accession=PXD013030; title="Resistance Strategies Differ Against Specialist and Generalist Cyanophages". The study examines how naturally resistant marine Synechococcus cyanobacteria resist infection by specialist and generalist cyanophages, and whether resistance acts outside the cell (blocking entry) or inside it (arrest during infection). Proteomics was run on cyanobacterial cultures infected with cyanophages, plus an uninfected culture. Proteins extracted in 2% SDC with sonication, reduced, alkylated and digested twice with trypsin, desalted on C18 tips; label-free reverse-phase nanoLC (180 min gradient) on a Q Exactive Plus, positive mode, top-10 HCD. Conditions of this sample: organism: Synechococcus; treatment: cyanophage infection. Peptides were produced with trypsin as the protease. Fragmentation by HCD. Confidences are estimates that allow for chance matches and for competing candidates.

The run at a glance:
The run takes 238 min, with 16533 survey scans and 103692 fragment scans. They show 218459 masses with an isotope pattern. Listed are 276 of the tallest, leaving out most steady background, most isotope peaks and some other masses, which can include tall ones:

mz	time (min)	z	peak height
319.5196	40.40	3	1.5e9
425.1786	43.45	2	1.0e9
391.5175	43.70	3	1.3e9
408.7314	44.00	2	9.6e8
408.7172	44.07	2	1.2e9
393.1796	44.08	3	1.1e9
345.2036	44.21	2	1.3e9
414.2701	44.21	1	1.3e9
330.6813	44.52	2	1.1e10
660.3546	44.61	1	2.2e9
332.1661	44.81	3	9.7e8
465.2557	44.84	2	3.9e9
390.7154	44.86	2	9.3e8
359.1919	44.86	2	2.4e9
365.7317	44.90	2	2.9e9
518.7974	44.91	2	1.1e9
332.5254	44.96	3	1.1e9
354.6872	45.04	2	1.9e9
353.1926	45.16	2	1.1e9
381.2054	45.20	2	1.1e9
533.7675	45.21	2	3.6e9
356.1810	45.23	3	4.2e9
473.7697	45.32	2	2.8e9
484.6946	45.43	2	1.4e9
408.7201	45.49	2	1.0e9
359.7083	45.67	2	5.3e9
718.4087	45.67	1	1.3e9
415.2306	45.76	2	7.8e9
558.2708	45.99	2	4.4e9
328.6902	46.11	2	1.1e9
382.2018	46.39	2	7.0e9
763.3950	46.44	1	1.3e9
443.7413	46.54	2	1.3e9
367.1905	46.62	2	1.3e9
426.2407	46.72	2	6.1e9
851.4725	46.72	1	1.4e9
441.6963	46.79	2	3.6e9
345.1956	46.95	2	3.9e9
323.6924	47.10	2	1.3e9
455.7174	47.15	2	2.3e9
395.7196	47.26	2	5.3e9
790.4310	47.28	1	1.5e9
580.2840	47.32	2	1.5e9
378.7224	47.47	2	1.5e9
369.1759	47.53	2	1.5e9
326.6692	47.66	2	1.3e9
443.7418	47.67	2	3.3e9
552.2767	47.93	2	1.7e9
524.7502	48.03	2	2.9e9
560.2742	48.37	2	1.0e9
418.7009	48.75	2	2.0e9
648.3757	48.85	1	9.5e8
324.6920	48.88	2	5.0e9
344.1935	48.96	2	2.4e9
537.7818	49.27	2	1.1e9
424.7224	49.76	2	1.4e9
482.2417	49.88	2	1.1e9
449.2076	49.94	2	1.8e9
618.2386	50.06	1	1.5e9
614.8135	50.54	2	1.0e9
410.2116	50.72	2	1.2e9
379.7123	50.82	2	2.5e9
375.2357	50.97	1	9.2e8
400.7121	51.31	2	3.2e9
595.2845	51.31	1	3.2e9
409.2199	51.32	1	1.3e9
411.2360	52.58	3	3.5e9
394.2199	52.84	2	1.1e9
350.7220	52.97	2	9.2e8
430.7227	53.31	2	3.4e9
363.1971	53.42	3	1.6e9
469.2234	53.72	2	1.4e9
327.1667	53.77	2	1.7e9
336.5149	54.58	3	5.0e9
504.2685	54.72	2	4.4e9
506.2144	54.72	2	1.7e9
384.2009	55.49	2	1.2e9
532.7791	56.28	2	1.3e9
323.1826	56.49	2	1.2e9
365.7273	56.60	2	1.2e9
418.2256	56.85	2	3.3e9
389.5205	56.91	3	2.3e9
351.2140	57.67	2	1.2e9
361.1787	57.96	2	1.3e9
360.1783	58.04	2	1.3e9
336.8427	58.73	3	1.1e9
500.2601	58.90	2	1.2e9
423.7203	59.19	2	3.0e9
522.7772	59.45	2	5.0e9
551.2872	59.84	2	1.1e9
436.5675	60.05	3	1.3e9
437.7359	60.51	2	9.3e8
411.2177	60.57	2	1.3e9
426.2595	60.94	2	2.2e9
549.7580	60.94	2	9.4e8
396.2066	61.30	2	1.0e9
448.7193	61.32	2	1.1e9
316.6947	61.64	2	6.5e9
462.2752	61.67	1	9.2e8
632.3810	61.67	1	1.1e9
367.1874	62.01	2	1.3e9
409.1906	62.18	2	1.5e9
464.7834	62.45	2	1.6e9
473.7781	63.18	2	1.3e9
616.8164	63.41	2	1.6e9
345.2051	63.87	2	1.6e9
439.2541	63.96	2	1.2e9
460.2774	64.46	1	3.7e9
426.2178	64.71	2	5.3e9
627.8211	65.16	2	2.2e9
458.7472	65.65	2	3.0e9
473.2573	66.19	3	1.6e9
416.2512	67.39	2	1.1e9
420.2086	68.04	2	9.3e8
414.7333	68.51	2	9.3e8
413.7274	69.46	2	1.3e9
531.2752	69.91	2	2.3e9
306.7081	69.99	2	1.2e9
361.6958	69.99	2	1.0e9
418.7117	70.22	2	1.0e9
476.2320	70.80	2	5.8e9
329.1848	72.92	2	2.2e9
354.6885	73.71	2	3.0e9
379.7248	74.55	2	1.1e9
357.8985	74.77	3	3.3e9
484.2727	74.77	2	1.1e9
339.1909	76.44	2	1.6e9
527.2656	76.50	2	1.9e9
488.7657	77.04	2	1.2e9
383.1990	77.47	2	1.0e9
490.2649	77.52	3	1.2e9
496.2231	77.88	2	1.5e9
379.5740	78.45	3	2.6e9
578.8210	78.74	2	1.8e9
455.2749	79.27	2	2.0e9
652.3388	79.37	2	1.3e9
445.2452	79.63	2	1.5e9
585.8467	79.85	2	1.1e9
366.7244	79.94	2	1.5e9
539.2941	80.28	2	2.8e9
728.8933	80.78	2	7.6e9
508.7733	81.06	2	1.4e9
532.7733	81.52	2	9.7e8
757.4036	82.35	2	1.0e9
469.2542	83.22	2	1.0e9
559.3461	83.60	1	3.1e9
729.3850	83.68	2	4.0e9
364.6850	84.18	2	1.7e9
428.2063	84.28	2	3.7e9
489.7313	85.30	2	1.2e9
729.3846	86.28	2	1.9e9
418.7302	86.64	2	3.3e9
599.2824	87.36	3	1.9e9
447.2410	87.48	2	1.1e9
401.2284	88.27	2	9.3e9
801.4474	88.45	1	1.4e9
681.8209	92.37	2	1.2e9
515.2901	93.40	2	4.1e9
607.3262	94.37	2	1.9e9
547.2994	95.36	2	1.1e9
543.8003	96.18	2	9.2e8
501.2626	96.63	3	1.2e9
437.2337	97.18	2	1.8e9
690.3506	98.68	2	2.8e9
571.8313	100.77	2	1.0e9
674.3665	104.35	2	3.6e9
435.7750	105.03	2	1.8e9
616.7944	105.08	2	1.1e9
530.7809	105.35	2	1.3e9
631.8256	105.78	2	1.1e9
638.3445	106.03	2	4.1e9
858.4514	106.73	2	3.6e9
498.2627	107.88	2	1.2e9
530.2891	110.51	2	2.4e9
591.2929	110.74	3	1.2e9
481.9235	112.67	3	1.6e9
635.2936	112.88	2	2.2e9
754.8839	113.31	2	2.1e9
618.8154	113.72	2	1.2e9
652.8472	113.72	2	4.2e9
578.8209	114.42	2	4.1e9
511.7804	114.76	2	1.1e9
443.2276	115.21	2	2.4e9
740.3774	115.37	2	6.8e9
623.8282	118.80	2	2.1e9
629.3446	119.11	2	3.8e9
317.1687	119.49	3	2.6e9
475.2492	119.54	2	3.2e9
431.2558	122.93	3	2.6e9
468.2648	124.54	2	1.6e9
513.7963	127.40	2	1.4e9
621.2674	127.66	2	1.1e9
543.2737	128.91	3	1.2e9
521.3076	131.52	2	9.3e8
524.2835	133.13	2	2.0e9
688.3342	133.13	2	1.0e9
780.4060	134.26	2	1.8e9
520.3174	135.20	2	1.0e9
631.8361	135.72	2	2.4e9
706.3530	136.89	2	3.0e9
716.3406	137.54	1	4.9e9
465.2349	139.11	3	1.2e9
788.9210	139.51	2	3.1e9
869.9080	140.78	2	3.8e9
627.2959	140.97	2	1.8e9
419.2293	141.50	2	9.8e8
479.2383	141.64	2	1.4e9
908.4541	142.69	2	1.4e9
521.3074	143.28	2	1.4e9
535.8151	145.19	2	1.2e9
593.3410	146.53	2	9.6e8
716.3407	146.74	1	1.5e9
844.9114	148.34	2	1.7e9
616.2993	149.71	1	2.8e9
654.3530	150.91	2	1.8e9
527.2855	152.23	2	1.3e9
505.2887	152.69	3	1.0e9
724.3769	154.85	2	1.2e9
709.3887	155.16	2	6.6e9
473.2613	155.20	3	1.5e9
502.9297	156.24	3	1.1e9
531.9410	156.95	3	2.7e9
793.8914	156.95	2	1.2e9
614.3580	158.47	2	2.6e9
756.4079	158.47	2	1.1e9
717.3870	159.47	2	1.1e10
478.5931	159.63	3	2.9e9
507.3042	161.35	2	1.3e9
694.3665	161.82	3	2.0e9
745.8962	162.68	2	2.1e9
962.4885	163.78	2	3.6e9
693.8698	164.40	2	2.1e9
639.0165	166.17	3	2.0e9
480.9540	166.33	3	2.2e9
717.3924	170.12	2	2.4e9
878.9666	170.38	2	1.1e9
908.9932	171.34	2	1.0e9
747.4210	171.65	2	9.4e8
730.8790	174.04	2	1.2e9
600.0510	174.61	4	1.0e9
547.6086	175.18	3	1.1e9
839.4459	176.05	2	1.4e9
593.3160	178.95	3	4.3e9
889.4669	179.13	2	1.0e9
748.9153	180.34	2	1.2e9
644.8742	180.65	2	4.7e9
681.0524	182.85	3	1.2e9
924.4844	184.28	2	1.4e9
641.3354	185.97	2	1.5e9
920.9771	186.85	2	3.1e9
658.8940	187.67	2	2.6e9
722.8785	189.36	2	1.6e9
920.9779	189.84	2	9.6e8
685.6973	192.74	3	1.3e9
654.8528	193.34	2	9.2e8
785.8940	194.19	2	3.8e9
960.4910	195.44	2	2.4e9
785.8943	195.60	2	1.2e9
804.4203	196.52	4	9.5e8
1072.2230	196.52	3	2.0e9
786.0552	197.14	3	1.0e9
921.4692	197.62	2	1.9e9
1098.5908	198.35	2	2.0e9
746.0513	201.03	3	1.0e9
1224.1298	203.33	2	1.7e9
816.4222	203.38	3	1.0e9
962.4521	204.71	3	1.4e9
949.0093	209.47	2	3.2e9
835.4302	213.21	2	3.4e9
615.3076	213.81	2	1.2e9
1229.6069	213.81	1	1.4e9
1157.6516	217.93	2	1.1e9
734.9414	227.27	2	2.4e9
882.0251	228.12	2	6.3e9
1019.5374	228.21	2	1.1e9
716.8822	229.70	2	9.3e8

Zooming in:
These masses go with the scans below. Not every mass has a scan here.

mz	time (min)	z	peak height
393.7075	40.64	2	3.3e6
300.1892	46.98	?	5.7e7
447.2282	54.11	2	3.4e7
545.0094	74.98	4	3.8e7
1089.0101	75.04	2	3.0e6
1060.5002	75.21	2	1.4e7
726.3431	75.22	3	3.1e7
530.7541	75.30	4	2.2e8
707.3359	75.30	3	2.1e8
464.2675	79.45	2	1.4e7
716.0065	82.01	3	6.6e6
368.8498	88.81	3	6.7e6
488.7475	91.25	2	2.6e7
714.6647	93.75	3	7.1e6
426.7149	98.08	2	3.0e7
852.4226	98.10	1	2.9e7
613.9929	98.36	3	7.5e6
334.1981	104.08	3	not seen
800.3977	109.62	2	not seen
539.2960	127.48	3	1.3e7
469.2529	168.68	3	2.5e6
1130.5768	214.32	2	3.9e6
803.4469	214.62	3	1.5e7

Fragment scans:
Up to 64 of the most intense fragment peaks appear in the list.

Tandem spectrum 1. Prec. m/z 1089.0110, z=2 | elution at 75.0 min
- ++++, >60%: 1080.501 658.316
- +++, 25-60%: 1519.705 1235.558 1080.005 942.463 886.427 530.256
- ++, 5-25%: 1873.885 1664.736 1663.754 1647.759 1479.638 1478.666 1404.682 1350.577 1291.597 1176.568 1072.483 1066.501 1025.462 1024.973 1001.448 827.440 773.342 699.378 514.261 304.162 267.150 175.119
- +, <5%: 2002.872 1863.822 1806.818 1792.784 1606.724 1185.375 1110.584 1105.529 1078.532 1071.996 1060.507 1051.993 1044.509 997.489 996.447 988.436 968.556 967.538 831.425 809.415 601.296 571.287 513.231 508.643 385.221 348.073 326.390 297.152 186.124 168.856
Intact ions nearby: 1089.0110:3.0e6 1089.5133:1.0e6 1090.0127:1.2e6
Explained peaks: y(1) at 175.119, y(2) at 304.162, y(4) at 530.256, y(5) at 601.296, y(6) at 658.316, y(7) at 773.342, y(8) at 886.427, y(9) at 1001.448, y(10) at 1072.483, y(11) at 1235.558, y(12) at 1350.577, y(13) at 1478.666, y(14) at 1663.754, y(15) at 1792.784, y(16) at 1863.822, y(17)^2 at 996.447, y(18)^2 at 1024.973, b(2) at 186.124, b(4) at 385.221, b(5) at 514.261, b(6) at 699.378, b(7) at 827.440, b(8) at 942.463, b(9) at 1105.529, b(10) at 1176.568, b(11) at 1291.597, b(12) at 1404.682, b(13) at 1519.705, b(15) at 1647.759, b(17) at 1873.885, b(18) at 2002.872, y(4)-17 at 513.231, b(3)-17 at 297.152, b(7)-18 at 809.415, precursor-18^2 at 1080.005, precursor-17^2 at 1080.501
Peptide matches: {"KGQAEK(+57.02)QDYADIDGAPEER": "75%"}

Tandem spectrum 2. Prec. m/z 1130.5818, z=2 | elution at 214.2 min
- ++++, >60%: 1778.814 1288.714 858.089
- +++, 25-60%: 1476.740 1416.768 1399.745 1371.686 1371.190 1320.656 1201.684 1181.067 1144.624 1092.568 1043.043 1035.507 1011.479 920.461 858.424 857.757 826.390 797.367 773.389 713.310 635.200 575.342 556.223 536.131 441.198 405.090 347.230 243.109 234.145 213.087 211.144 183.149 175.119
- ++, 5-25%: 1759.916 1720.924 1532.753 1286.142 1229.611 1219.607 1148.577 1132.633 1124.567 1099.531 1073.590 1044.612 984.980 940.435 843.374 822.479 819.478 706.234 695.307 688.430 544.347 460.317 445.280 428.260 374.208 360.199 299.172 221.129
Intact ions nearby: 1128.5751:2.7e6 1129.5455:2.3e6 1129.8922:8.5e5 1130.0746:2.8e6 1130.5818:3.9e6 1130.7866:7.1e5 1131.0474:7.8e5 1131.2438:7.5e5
Explained peaks: y(2) at 234.145, y(3) at 347.230, y(4) at 460.317, y(5) at 575.342, y(6) at 688.430, y(12) at 1201.684, y(13) at 1288.714, y(14) at 1416.768, y(17) at 1759.916, y(20)^2 at 1043.043, b(8) at 843.374, y(14)-17 at 1399.745, int(GGQ) at 243.109, int(GQL) at 299.172, int(PDLD) at 441.198, int(PDLDD) at 556.223
Peptide matches: {"SSPDLDDLQSASGGQLLDLISK selected as M+1": "90%"}

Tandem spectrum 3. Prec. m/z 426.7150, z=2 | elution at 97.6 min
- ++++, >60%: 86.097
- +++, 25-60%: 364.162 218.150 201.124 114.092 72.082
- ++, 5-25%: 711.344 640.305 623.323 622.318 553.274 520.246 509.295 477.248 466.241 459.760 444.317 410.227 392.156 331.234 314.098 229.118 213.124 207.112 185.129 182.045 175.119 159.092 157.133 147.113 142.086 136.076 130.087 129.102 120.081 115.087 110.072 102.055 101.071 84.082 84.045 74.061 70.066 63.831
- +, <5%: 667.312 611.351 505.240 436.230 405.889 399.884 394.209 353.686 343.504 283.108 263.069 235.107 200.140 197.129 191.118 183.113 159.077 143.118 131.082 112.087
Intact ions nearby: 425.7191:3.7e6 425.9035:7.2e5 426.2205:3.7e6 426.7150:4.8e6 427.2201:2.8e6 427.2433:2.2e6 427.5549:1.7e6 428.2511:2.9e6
Explained peaks: y(1) at 175.119, y(4) at 466.241, y(5) at 553.274, y(6) at 640.305, y(7) at 711.344, b(1) at 142.086, b(2) at 213.124, a(1) at 114.092, a(2) at 185.129, immonium V at 72.082, immonium R-17 at 112.087, immonium F at 120.081
Peptide matches: {"(+42.01)-VASSGFSR": "99%"}

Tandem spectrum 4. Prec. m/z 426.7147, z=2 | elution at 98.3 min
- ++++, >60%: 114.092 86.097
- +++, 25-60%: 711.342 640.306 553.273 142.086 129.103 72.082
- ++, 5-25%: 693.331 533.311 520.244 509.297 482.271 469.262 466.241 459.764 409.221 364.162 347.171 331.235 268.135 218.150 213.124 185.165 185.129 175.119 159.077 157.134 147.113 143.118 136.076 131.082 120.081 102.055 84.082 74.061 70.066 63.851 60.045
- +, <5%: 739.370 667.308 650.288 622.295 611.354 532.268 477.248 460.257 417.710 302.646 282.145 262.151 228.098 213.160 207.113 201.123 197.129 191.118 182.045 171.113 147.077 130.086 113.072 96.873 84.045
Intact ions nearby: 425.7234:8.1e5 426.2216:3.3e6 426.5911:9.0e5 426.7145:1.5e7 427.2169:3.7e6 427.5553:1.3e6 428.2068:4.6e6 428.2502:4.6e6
The same precursor as scan 3. Recurring here: scan 3's b(1), b(2), y(1), y(4), y(5), y(6) and y(7).
Explained peaks: y(1) at 175.119, y(2) at 262.151, y(3) at 409.221, y(4) at 466.241, y(5) at 553.273, y(6) at 640.306, y(7) at 711.342, b(1) at 142.086, b(2) at 213.124, y(5)-18^2 at 268.135, y(6)-18 at 622.295, y(7)-18 at 693.331, y(7)-18^2 at 347.171, b(3)-18 at 282.145, a(1) at 114.092, a(2) at 185.129, precursor-18^2 at 417.710, int(AS-28) at 131.082, int(AS) at 159.077, immonium S at 60.045, immonium V at 72.082, immonium F at 120.081
Peptide matches: {"(+42.01)-VASSGFSR": "99%"}

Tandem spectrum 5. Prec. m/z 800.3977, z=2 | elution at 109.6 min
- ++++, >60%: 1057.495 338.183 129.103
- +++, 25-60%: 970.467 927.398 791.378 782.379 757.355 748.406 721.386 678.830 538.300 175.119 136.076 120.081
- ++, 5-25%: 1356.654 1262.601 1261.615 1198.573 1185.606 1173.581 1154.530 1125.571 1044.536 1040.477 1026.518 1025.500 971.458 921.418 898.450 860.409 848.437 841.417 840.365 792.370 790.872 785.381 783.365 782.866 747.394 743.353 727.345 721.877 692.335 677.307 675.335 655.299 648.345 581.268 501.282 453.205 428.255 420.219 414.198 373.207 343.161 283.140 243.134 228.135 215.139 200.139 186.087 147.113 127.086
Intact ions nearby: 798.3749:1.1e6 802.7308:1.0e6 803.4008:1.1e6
Explained peaks: y(1) at 175.119, y(2) at 338.183, y(3) at 453.205, y(4) at 581.268, y(6) at 841.417, y(7) at 970.467, y(8) at 1057.495, y(11) at 1356.654, y(11)^2 at 678.830, y(12)^2 at 743.353, b(2) at 243.134, b(4) at 414.198, b(11) at 1261.615, y(8)-17 at 1040.477, a(2) at 215.139, precursor-17^2 at 791.378, immonium F at 120.081, immonium Y at 136.076
Peptide matches: {"LEGNKSEFLQDYR selected as M+1": "99%"}

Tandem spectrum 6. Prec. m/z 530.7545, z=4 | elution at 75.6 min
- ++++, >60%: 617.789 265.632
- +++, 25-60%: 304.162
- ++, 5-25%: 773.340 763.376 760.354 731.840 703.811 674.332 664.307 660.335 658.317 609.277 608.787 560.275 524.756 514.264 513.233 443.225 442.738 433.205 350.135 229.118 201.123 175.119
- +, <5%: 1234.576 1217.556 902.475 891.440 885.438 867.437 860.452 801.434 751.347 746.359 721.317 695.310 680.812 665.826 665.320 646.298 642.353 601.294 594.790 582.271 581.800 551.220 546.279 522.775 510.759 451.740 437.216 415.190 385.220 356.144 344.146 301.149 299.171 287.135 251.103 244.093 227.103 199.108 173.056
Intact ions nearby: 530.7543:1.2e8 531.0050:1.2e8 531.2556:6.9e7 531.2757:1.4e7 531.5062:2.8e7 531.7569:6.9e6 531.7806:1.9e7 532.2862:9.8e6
Explained peaks: y(1) at 175.119, y(2) at 304.162, y(3) at 433.205, y(4)^2 at 265.632, y(5) at 601.294, y(5)^2 at 301.149, y(6) at 658.317, y(7) at 773.340, b(4) at 385.220, b(5) at 514.264, b(6) at 642.353, b(8) at 885.438, b(8)^2 at 443.225, b(9)^2 at 524.756, b(10)^2 at 560.275, b(11) at 1234.576, b(11)^2 at 617.789, b(12)^2 at 674.332, b(13)^2 at 731.840, b(14)^2 at 760.354, y(2)-17 at 287.135, y(3)-18 at 415.190, y(4)-17 at 513.233, b(8)-18 at 867.437, b(11)-17 at 1217.556, b(11)-18^2 at 608.787, b(11)-17^2 at 609.277, b(12)-18^2 at 665.320, b(12)-17^2 at 665.826, b(14)-18^2 at 751.347, int(DG) at 173.056, int(PE-28) at 199.108, int(DI-28) at 201.123, int(PE) at 227.103, int(DI) at 229.118, int(QD) at 244.093, int(DID) at 344.146, int(DYA) at 350.135, int(PEE) at 356.144
Peptide matches: {"KGQAEKQDYADIDGAPEER": "99%"}

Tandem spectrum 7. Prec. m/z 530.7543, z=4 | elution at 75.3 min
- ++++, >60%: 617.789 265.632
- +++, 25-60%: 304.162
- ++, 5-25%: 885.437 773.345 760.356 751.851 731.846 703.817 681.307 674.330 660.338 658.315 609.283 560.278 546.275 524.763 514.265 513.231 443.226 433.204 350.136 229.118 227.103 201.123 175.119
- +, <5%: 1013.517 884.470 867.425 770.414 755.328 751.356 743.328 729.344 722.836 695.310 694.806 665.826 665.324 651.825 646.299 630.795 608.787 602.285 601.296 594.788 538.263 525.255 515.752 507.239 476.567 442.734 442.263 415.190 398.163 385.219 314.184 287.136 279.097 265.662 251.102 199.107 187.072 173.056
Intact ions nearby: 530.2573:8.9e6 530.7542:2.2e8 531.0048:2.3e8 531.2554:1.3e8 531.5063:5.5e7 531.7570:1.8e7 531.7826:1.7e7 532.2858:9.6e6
The same precursor as scan 6 and at about the same time. The peaks in common include that scan's b(14)^2, y(1), y(2), y(3), y(4)^2, y(5), y(6) and y(7).
Explained peaks: y(1) at 175.119, y(2) at 304.162, y(3) at 433.204, y(4)^2 at 265.632, y(5) at 601.296, y(6) at 658.315, y(7) at 773.345, b(3) at 314.184, b(4) at 385.219, b(5) at 514.265, b(7) at 770.414, b(8) at 885.437, b(8)^2 at 443.226, b(9)^2 at 524.763, b(10)^2 at 560.278, b(11)^2 at 617.789, b(12)^2 at 674.330, b(13)^2 at 731.846, b(14)^2 at 760.356, b(14)^3 at 507.239, y(2)-17 at 287.136, y(3)-18 at 415.190, y(4)-17 at 513.231, y(7)-18 at 755.328, b(8)-18 at 867.425, b(9)-18^2 at 515.752, b(11)-18^2 at 608.787, b(12)-18^2 at 665.324, b(12)-17^2 at 665.826, b(13)-18^2 at 722.836, b(14)-18^2 at 751.356, int(DG) at 173.056, int(AD) at 187.072, int(PE-28) at 199.107, int(DI-28) at 201.123, int(PE) at 227.103, int(DI) at 229.118, int(DY-28) at 251.102, int(DY) at 279.097, int(DYA) at 350.136
Peptide matches: {"KGQAEKQDYADIDGAPEER": "99%"}

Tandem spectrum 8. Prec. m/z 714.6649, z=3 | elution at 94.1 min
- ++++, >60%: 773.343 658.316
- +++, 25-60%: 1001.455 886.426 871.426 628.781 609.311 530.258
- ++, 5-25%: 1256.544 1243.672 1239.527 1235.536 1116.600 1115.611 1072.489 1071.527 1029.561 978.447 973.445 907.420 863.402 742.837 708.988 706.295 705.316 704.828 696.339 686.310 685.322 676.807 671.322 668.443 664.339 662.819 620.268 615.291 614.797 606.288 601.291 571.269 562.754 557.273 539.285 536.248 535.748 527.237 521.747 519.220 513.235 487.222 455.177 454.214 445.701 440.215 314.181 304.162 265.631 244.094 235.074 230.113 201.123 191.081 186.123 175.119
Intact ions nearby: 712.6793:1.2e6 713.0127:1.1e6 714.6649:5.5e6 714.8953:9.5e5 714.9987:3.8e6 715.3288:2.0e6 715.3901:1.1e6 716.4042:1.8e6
Relative to scan 6, the neutral mass is about 21.98 Da heavier. Shared peaks include that scan's y(1), y(2), y(4)^2, y(5), y(6) and y(7). Shifted by that mass, divided by the ion's charge: scan 6's b(5) to 536.248, b(6) to 664.339, b(8) to 907.420, b(8)^2 to 454.214, b(9)^2 to 535.748.
Explained peaks: y(1) at 175.119, y(2) at 304.162, y(4) at 530.258, y(4)^2 at 265.631, y(5) at 601.291, y(6) at 658.316, y(7) at 773.343, y(8) at 886.426, y(9) at 1001.455, y(10) at 1072.489, b(2) at 186.123, b(3) at 314.181, b(5) at 536.248, b(6) at 664.339, b(8) at 907.420, b(8)^2 at 454.214, b(9)^2 at 535.748, b(10)^2 at 571.269, b(11) at 1256.544, b(11)^2 at 628.781, b(12)^2 at 685.322, b(13)^2 at 742.837, y(4)-17 at 513.235, b(5)-17 at 519.220, b(8)-17^2 at 445.701, b(9)-17^2 at 527.237, b(10)-17^2 at 562.754, b(11)-17 at 1239.527, b(11)-17^2 at 620.268, b(12)-17^2 at 676.807, precursor-17^3 at 708.988, int(QD) at 244.094
Peptide matches: {"KGQAEKQDYADIDGAPEER plus a sodium ion in place of a proton (+21.982 Da), site not determined": "90%"}

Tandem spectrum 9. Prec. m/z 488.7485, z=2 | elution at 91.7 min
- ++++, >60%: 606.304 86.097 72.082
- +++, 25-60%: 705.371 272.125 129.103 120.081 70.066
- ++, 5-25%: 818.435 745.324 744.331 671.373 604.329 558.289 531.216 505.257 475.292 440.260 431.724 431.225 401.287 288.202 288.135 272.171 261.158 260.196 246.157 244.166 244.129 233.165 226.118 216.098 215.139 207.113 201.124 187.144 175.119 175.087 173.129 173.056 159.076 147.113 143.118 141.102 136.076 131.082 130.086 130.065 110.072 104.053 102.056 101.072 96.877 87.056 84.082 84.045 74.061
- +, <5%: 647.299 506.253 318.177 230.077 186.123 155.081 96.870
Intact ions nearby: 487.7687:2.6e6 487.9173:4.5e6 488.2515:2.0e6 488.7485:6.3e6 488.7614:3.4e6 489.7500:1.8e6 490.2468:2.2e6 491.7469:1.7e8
Explained peaks: y(1) at 175.119, y(4) at 505.257, y(5) at 606.304, y(6) at 705.371, b(2) at 173.056, b(3) at 272.125, a(3) at 244.129, int(TG-28) at 131.082, int(TG) at 159.076, int(VT-28) at 173.129, int(VT) at 201.124, immonium V at 72.082, immonium T at 74.061, immonium L/I at 86.097
Peptide matches: {"DGVVTGLC(+57.02)R": "98%"}

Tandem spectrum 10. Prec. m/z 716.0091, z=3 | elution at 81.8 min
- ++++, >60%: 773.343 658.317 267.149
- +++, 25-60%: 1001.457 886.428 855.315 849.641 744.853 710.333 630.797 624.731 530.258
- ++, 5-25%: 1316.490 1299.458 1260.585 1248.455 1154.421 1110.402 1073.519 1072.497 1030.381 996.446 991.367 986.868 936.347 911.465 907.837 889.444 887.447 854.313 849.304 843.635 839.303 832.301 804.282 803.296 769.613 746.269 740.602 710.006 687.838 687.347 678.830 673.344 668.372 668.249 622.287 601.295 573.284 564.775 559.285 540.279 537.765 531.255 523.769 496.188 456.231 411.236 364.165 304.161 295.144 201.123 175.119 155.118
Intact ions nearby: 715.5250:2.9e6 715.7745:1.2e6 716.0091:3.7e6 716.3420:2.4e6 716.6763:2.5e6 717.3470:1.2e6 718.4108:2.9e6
Relative to scan 6, this peptide measures about 26.02 Da heavier. Recurring here: that scan's y(1), y(2), y(5), y(6) and y(7). Shifted by that mass, divided by the ion's charge: that scan's b(4) to 411.236, b(5) to 540.279, b(6) to 668.372, b(8) to 911.465, b(8)^2 to 456.231.
Explained peaks: y(1) at 175.119, y(2) at 304.161, y(4) at 530.258, y(5) at 601.295, y(6) at 658.317, y(7) at 773.343, y(8) at 886.428, y(9) at 1001.457, y(10) at 1072.497, y(18)^2 at 996.446, b(1) at 155.118, b(4) at 411.236, b(5) at 540.279, b(6) at 668.372, b(8) at 911.465, b(8)^2 at 456.231, b(9)^2 at 537.765, b(10)^2 at 573.284, b(11) at 1260.585, b(11)^2 at 630.797, b(13)^2 at 744.853, b(10)-17^2 at 564.775, b(11)-17^2 at 622.287, b(12)-17^2 at 678.830, precursor-18^3 at 710.006, precursor-17^3 at 710.333
Peptide matches: {"(+26.02)-KGQAEKQDYADIDGAPEER": "90%"}

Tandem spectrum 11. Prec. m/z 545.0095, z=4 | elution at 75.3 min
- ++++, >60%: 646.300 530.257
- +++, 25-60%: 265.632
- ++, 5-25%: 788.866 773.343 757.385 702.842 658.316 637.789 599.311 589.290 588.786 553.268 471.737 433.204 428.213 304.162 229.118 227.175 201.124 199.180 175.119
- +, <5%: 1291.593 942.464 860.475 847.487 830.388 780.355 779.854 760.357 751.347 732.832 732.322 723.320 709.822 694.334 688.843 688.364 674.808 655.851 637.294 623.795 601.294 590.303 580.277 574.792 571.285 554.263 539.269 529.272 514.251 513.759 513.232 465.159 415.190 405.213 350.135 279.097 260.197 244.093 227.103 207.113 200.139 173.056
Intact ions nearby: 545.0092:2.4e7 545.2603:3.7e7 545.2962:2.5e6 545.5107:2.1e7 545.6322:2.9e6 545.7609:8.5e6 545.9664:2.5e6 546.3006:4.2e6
Explained peaks: y(1) at 175.119, y(2) at 304.162, y(3) at 433.204, y(4) at 530.257, y(4)^2 at 265.632, y(5) at 601.294, y(6) at 658.316, y(7) at 773.343, b(5) at 571.285, b(8) at 942.464, b(8)^2 at 471.737, b(9)^2 at 553.268, b(10)^2 at 588.786, b(11) at 1291.593, b(11)^2 at 646.300, b(12)^2 at 702.842, b(13)^2 at 760.357, b(14)^2 at 788.866, y(3)-18 at 415.190, y(4)-17 at 513.232, b(5)-17 at 554.263, b(7)-18^2 at 405.213, b(10)-17^2 at 580.277, b(11)-18^2 at 637.294, b(11)-17^2 at 637.789, b(12)-17^2 at 694.334, b(13)-18^2 at 751.347, b(14)-18^2 at 779.854, b(14)-17^2 at 780.355, int(DG) at 173.056, int(DI-28) at 201.124, int(PE) at 227.103, int(DI) at 229.118, int(QD) at 244.093, int(DY) at 279.097, int(DYA) at 350.135, int(DYAD) at 465.159, b(10)^2+i at 589.290
Peptide matches: {"(+57.02)-KGQAEKQDYADIDGAPEER": "50%", "K(+57.02)GQAEKQDYADIDGAPEER": "15%", "KGQAE(+57.02)KQDYADIDGAPEER": "5%"}

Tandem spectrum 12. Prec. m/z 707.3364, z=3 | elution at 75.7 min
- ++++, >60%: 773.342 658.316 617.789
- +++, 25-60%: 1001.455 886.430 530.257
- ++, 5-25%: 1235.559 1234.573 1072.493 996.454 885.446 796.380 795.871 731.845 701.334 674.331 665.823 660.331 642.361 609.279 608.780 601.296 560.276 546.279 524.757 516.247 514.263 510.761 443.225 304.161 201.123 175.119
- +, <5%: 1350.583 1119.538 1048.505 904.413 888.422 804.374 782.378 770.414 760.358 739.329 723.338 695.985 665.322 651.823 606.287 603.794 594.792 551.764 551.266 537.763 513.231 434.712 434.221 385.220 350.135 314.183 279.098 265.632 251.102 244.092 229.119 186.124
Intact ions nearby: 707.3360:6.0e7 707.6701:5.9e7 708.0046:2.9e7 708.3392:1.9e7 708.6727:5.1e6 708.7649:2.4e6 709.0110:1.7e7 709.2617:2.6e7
Same neutral mass as scan 7, at another charge and at about the same time. The peaks in common include that scan's b(13)^2, b(14)^2, y(1), y(2), y(4)^2, y(5), y(6) and y(7).
Explained peaks: y(1) at 175.119, y(2) at 304.161, y(4) at 530.257, y(4)^2 at 265.632, y(5) at 601.296, y(6) at 658.316, y(7) at 773.342, y(8) at 886.430, y(9) at 1001.455, y(10) at 1072.493, y(11) at 1235.559, y(12) at 1350.583, y(18)^2 at 996.454, b(2) at 186.124, b(3) at 314.183, b(4) at 385.220, b(5) at 514.263, b(6) at 642.361, b(7) at 770.414, b(8) at 885.446, b(8)^2 at 443.225, b(9) at 1048.505, b(9)^2 at 524.757, b(10) at 1119.538, b(10)^2 at 560.276, b(11) at 1234.573, b(11)^2 at 617.789, b(12)^2 at 674.331, b(13)^2 at 731.845, b(14)^2 at 760.358, b(15)^2 at 795.871, y(4)-17 at 513.231, b(8)-18^2 at 434.221, b(8)-17^2 at 434.712, b(9)-17^2 at 516.247, b(10)-18^2 at 551.266, b(10)-17^2 at 551.764, b(11)-18^2 at 608.780, b(11)-17^2 at 609.279, b(12)-18^2 at 665.322, b(12)-17^2 at 665.823, b(13)-17^2 at 723.338, precursor-18^3 at 701.334, int(DI-28) at 201.123, int(DI) at 229.119, int(QD) at 244.092, int(DY-28) at 251.102, int(DY) at 279.098, int(DYA) at 350.135, b(15)^2+i at 796.380
Peptide matches: {"KGQAEKQDYADIDGAPEER": "99%"}

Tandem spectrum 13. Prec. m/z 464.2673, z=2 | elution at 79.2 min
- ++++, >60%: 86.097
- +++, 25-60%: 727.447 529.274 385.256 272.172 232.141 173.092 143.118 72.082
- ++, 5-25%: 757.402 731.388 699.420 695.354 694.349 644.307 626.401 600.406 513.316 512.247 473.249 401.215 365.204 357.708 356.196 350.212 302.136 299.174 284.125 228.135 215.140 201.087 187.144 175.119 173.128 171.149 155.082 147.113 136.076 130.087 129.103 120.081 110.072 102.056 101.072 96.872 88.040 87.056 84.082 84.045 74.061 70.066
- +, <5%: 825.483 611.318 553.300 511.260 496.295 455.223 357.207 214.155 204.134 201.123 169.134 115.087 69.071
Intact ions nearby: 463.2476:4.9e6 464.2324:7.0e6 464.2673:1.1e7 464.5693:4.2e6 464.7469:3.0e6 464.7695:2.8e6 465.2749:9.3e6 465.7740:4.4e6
Explained peaks: y(1) at 175.119, y(3) at 385.256, y(4) at 513.316, y(5) at 626.401, y(6) at 727.447, b(2) at 201.087, b(3) at 302.136, b(3)-18 at 284.125, a(2) at 173.092, immonium P at 70.066, immonium T at 74.061, immonium E-18 at 84.045, immonium L/I at 86.097, immonium Q at 101.072, immonium E at 102.056
Peptide matches: {"AETIQPLR": "98%"}

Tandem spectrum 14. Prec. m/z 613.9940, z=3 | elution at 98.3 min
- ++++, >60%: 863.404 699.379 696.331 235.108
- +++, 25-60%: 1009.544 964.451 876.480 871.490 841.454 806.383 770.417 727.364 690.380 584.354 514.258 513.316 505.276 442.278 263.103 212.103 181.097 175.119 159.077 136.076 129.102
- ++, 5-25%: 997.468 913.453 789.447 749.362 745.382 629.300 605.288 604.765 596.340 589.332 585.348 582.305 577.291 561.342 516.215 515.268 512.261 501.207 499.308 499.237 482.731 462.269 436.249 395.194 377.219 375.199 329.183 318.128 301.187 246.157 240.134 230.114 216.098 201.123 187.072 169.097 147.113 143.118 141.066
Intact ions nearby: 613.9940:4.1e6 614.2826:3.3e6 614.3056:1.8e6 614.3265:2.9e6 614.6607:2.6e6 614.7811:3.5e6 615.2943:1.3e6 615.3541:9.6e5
Explained peaks: y(1) at 175.119, y(2) at 246.157, y(4) at 442.278, y(5) at 513.316, y(6) at 584.354, y(7) at 699.379, y(8) at 770.417, y(9) at 841.454, y(11) at 1009.544, y(11)^2 at 505.276, b(2) at 159.077, b(3) at 230.114, b(4) at 329.183, b(2)-18 at 141.066, b(3)-18 at 212.103, a(4) at 301.187, int(PAA) at 240.134
Peptide matches: {"GTAVTSVNTPAAAN(+0.98)AAPVAR": "99%"}

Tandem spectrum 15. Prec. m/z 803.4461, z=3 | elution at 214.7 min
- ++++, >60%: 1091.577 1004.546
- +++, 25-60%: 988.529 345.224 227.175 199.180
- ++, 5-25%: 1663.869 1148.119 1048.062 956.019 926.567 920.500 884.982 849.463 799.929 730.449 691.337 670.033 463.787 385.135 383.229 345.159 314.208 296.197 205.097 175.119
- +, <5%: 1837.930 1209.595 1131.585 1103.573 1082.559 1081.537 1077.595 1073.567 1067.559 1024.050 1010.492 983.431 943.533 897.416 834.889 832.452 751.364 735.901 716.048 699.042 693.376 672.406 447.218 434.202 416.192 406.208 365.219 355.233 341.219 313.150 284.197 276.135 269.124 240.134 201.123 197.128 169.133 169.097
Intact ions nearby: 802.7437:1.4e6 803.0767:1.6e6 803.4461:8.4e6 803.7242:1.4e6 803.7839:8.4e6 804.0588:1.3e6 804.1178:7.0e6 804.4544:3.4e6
Explained peaks: y(1) at 175.119, y(3) at 345.224, y(6) at 672.406, y(8) at 943.533, y(13)^2 at 735.901, y(14)^2 at 799.929, y(15)^2 at 849.463, y(16)^2 at 884.982, y(17)^2 at 920.500, y(18)^2 at 956.019, y(19)^2 at 1004.546, y(20)^2 at 1048.062, y(20)^3 at 699.042, y(21)^2 at 1091.577, y(22)^2 at 1148.119, b(2) at 227.175, b(3) at 314.208, b(3)-18 at 296.197, b(4)-18 at 383.229, a(2) at 199.180, int(PA) at 169.097, int(LS) at 201.123, int(PAA) at 240.134
Peptide matches: {"LLSSPAAAVQAVELDRDLVDGLR": "99%"}

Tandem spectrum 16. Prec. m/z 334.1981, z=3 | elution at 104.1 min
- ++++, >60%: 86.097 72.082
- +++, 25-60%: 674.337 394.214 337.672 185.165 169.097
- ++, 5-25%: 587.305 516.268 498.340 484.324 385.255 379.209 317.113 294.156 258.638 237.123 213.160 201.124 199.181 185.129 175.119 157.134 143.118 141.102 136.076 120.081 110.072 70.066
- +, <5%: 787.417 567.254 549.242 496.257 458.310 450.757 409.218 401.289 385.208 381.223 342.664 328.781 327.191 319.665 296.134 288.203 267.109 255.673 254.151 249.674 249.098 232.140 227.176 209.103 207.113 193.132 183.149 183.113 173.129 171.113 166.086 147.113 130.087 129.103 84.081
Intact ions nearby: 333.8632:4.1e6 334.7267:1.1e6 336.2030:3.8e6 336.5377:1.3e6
Explained peaks: nothing assigned
Peptide matches: unknown

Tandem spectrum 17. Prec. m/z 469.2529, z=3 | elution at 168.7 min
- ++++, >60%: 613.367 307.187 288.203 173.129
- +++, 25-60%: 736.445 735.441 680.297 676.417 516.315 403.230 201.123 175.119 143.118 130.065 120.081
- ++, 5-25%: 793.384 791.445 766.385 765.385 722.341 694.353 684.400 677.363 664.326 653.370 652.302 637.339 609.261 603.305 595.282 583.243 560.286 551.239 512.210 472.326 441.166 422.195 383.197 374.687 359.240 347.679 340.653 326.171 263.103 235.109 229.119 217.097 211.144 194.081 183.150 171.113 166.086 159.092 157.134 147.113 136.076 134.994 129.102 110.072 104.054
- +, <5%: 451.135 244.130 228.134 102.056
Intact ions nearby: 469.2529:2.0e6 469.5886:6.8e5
Explained peaks: y(1) at 175.119, y(2) at 288.203, y(3) at 403.230, y(4) at 516.315, y(5) at 613.367, y(5)^2 at 307.187, y(6) at 684.400, b(2) at 211.144, b(6) at 722.341, b(7) at 793.384, a(2) at 183.150, a(6) at 694.353, a(7) at 765.385, int(PLD) at 326.171, int(HMGW) at 512.210, int(PHMGW) at 609.261, int(PHMGWA) at 680.297, immonium M at 104.054, immonium H at 110.072, immonium W at 159.092
Peptide matches: {"IPHMGWAPLDLR": "99%"}

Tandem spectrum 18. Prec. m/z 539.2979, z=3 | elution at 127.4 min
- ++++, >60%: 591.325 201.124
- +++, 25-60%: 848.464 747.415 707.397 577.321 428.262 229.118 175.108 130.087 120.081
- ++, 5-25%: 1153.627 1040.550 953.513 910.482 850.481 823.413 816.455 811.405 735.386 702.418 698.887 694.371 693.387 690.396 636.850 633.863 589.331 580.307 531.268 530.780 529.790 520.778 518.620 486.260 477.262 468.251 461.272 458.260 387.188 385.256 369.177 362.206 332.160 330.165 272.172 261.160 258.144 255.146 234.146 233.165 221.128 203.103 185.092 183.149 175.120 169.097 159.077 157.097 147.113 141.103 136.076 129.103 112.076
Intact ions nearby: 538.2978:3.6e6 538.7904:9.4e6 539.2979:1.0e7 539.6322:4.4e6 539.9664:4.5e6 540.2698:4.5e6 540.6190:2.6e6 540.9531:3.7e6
Explained peaks: y(1) at 147.113, y(2) at 234.146, y(3) at 362.206, y(4) at 461.272, y(5) at 589.331, y(6) at 702.418, y(7) at 816.455, y(8) at 953.513, y(8)^2 at 477.262, y(9) at 1040.550, y(9)^2 at 520.778, y(10) at 1153.627, y(10)^2 at 577.321, y(11)^2 at 633.863, y(12)^2 at 707.397, b(2) at 203.103, b(13)^2 at 735.386, y(1)-18 at 129.103, y(1)-17 at 130.087, y(12)-17^2 at 698.887, b(2)-18 at 185.092, b(3)-18 at 332.160, a(2) at 175.108, immonium F at 120.081
Peptide matches: {"TTFILSHNLQVQSK": "99%"}

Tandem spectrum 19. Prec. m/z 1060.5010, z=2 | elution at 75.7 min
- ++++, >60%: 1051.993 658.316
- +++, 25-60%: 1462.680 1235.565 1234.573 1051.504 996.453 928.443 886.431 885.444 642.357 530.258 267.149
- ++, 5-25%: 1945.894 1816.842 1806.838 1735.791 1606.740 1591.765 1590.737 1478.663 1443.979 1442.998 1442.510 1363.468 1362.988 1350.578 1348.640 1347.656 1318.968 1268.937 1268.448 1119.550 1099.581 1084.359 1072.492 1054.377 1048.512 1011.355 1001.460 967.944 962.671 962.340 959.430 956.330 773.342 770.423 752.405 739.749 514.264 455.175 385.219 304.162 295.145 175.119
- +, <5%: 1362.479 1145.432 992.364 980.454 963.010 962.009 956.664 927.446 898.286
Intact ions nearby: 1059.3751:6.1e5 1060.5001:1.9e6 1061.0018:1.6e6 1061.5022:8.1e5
Same neutral mass as scan 12, in a different charge state and at about the same time. Recurring here: that scan's y(6), y(7), y(8), y(9), y(10), y(11), y(12) and y(18)^2.
Explained peaks: y(1) at 175.119, y(2) at 304.162, y(4) at 530.258, y(6) at 658.316, y(7) at 773.342, y(8) at 886.431, y(9) at 1001.460, y(10) at 1072.492, y(11) at 1235.565, y(12) at 1350.578, y(13) at 1478.663, y(14) at 1606.740, y(15) at 1735.791, y(16) at 1806.838, y(17)^2 at 967.944, y(18)^2 at 996.453, b(4) at 385.219, b(5) at 514.264, b(6) at 642.357, b(7) at 770.423, b(8) at 885.444, b(9) at 1048.512, b(10) at 1119.550, b(11) at 1234.573, b(12) at 1347.656, b(13) at 1462.680, b(15) at 1590.737, b(17) at 1816.842, b(18) at 1945.894, y(17)-17^2 at 959.430, b(7)-18 at 752.405, precursor-18^2 at 1051.504, precursor-17^2 at 1051.993
Peptide matches: {"KGQAEKQDYADIDGAPEER": "99%"}

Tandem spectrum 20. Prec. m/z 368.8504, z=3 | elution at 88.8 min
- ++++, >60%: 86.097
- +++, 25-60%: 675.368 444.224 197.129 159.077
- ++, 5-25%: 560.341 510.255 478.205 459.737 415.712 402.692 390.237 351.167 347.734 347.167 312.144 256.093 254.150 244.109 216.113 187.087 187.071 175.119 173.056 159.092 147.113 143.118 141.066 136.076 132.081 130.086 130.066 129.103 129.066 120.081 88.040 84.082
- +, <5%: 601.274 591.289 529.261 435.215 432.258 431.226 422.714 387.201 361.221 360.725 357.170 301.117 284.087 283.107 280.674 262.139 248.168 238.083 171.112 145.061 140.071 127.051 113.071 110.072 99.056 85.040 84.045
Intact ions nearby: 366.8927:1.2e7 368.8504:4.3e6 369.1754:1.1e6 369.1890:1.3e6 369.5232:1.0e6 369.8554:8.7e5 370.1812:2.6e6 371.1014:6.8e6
Explained peaks: y(1) at 147.113, y(2) at 262.139, y(3) at 390.237, y(5) at 560.341, y(5)^2 at 280.674, y(6) at 675.368, y(7)^2 at 431.226, y(8)^2 at 459.737, b(2) at 187.071, y(1)-18 at 129.103, y(1)-17 at 130.086, y(7)-17^2 at 422.714, a(1) at 88.040, a(2) at 159.077, int(AG) at 129.066, int(GL-28) at 143.118, int(DG-28) at 145.061, int(GL) at 171.112, int(DG) at 173.056, int(GW-28) at 216.113, int(GW) at 244.109, immonium K-17 at 84.082, immonium L/I at 86.097, immonium W at 159.092
Peptide matches: {"DAGWDGLKDK": "99%"}

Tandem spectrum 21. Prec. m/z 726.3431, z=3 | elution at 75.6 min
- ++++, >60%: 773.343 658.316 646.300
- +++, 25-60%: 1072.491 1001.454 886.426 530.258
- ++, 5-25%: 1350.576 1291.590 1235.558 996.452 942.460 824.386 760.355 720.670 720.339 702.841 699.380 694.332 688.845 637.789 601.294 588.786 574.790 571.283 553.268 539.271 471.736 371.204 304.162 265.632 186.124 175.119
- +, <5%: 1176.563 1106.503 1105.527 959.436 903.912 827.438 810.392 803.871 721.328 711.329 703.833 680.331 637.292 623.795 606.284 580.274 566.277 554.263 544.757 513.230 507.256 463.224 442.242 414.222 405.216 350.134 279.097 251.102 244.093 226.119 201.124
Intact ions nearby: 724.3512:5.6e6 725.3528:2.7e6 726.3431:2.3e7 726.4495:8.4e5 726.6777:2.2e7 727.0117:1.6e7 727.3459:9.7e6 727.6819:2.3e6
Against scan 6, this peptide measures about 57.02 Da heavier. Recurring here: that scan's y(1), y(2), y(4)^2, y(5), y(6) and y(7). Shifted by that mass, divided by the ion's charge: scan 6's b(4) to 442.242, b(5) to 571.283, b(6) to 699.380, b(8) to 942.460, b(8)^2 to 471.736.
Explained peaks: y(1) at 175.119, y(2) at 304.162, y(4) at 530.258, y(4)^2 at 265.632, y(5) at 601.294, y(6) at 658.316, y(7) at 773.343, y(8) at 886.426, y(9) at 1001.454, y(10) at 1072.491, y(11) at 1235.558, y(12) at 1350.576, y(14)^2 at 803.871, y(16)^2 at 903.912, y(18)^2 at 996.452, b(1) at 186.124, b(3) at 371.204, b(4) at 442.242, b(5) at 571.283, b(6) at 699.380, b(7) at 827.438, b(7)^2 at 414.222, b(8) at 942.460, b(8)^2 at 471.736, b(9) at 1105.527, b(9)^2 at 553.268, b(10) at 1176.563, b(10)^2 at 588.786, b(11) at 1291.590, b(11)^2 at 646.300, b(12)^2 at 702.841, b(13)^2 at 760.355, b(15)^2 at 824.386, y(4)-17 at 513.230, y(17)-17^2 at 959.436, b(2)-17 at 226.119, b(5)-17 at 554.263, b(7)-18^2 at 405.216, b(8)-17^2 at 463.224, b(9)-17^2 at 544.757, b(10)-17^2 at 580.274, b(11)-18^2 at 637.292, b(11)-17^2 at 637.789, b(12)-17^2 at 694.332, precursor-18^3 at 720.339, precursor-17^3 at 720.670, int(QD) at 244.093, int(DY-28) at 251.102, int(DY) at 279.097, int(DYA) at 350.134
Peptide matches: {"(+57.02)-KGQAEKQDYADIDGAPEER": "60%", "K(+57.02)GQAEKQDYADIDGAPEER": "15%"}

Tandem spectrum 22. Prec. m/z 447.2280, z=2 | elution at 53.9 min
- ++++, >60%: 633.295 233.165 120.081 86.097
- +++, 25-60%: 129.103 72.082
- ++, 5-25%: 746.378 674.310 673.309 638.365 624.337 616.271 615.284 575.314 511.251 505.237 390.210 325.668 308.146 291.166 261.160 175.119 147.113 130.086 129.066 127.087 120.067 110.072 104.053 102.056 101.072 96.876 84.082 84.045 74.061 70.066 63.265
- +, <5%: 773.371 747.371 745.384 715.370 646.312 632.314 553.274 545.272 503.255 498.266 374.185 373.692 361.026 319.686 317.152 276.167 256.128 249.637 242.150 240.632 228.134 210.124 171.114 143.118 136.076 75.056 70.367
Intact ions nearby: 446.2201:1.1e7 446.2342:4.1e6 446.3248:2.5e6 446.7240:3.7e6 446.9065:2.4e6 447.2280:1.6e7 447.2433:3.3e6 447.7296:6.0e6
Explained peaks: y(1) at 175.119, y(2) at 276.167, y(3) at 390.210, y(4) at 505.237, y(5) at 633.295, y(5)^2 at 317.152, y(6) at 746.378, y(6)^2 at 373.692, b(2) at 261.160, y(5)-18 at 615.284, y(5)-17 at 616.271, y(5)-18^2 at 308.146, a(2) at 233.165, int(IQ) at 242.150, immonium T at 74.061, immonium Q-17 at 84.045, immonium L/I at 86.097, immonium Q at 101.072, immonium F at 120.081
Peptide matches: {"FIQDNTR": "99%"}

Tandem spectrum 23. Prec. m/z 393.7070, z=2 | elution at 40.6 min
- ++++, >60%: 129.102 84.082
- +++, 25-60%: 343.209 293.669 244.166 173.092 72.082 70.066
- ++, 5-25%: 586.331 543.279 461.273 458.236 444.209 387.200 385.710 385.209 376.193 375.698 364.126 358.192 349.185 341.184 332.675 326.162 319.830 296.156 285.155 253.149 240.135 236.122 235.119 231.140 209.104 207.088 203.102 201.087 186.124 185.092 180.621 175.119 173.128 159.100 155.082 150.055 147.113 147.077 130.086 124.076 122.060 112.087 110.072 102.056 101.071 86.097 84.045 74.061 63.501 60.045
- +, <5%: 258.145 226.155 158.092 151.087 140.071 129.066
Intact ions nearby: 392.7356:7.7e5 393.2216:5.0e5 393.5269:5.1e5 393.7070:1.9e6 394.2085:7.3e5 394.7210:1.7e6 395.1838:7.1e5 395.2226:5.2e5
Explained peaks: y(1) at 175.119, y(3) at 343.209, y(4) at 458.236, y(5) at 586.331, y(5)^2 at 293.669, y(6)^2 at 358.192, b(2) at 201.087, b(4) at 444.209, y(1)-17 at 158.092, y(5)-17^2 at 285.155, y(6)-18^2 at 349.185, a(2) at 173.092, int(KDP) at 341.184, immonium P at 70.066, immonium E-18 at 84.045, immonium K-17 at 84.082, immonium E at 102.056, immonium R-17 at 112.087
Peptide matches: {"AEKDPAR": "90%"}

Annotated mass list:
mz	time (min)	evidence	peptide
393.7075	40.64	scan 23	AEKDPAR
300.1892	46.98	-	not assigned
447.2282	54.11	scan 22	FIQDNTR
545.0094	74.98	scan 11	(+57.02)-KGQAEKQDYADIDGAPEER (only a guess)
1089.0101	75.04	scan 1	KGQAEK(+57.02)QDYADIDGAPEER (uncertain)
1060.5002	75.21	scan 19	KGQAEKQDYADIDGAPEER
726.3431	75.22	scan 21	(+57.02)-KGQAEKQDYADIDGAPEER (uncertain)
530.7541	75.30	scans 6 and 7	KGQAEKQDYADIDGAPEER
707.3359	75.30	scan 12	KGQAEKQDYADIDGAPEER
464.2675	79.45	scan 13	AETIQPLR
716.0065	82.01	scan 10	(+26.02)-KGQAEKQDYADIDGAPEER
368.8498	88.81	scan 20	DAGWDGLKDK
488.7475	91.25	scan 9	DGVVTGLC(+57.02)R
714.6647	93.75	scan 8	KGQAEKQDYADIDGAPEER + a sodium ion in place of a proton (+21.982 Da) (site open)
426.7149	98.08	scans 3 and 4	(+42.01)-VASSGFSR
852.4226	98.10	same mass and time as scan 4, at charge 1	(+42.01)-VASSGFSR
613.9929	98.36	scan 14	GTAVTSVNTPAAAN(+0.98)AAPVAR
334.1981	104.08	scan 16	not assigned
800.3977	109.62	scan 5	LEGNKSEFLQDYR selected as M+1
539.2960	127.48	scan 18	TTFILSHNLQVQSK
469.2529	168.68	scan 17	IPHMGWAPLDLR
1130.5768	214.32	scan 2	SSPDLDDLQSASGGQLLDLISK selected as M+1
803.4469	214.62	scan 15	LLSSPAAAVQAVELDRDLVDGLR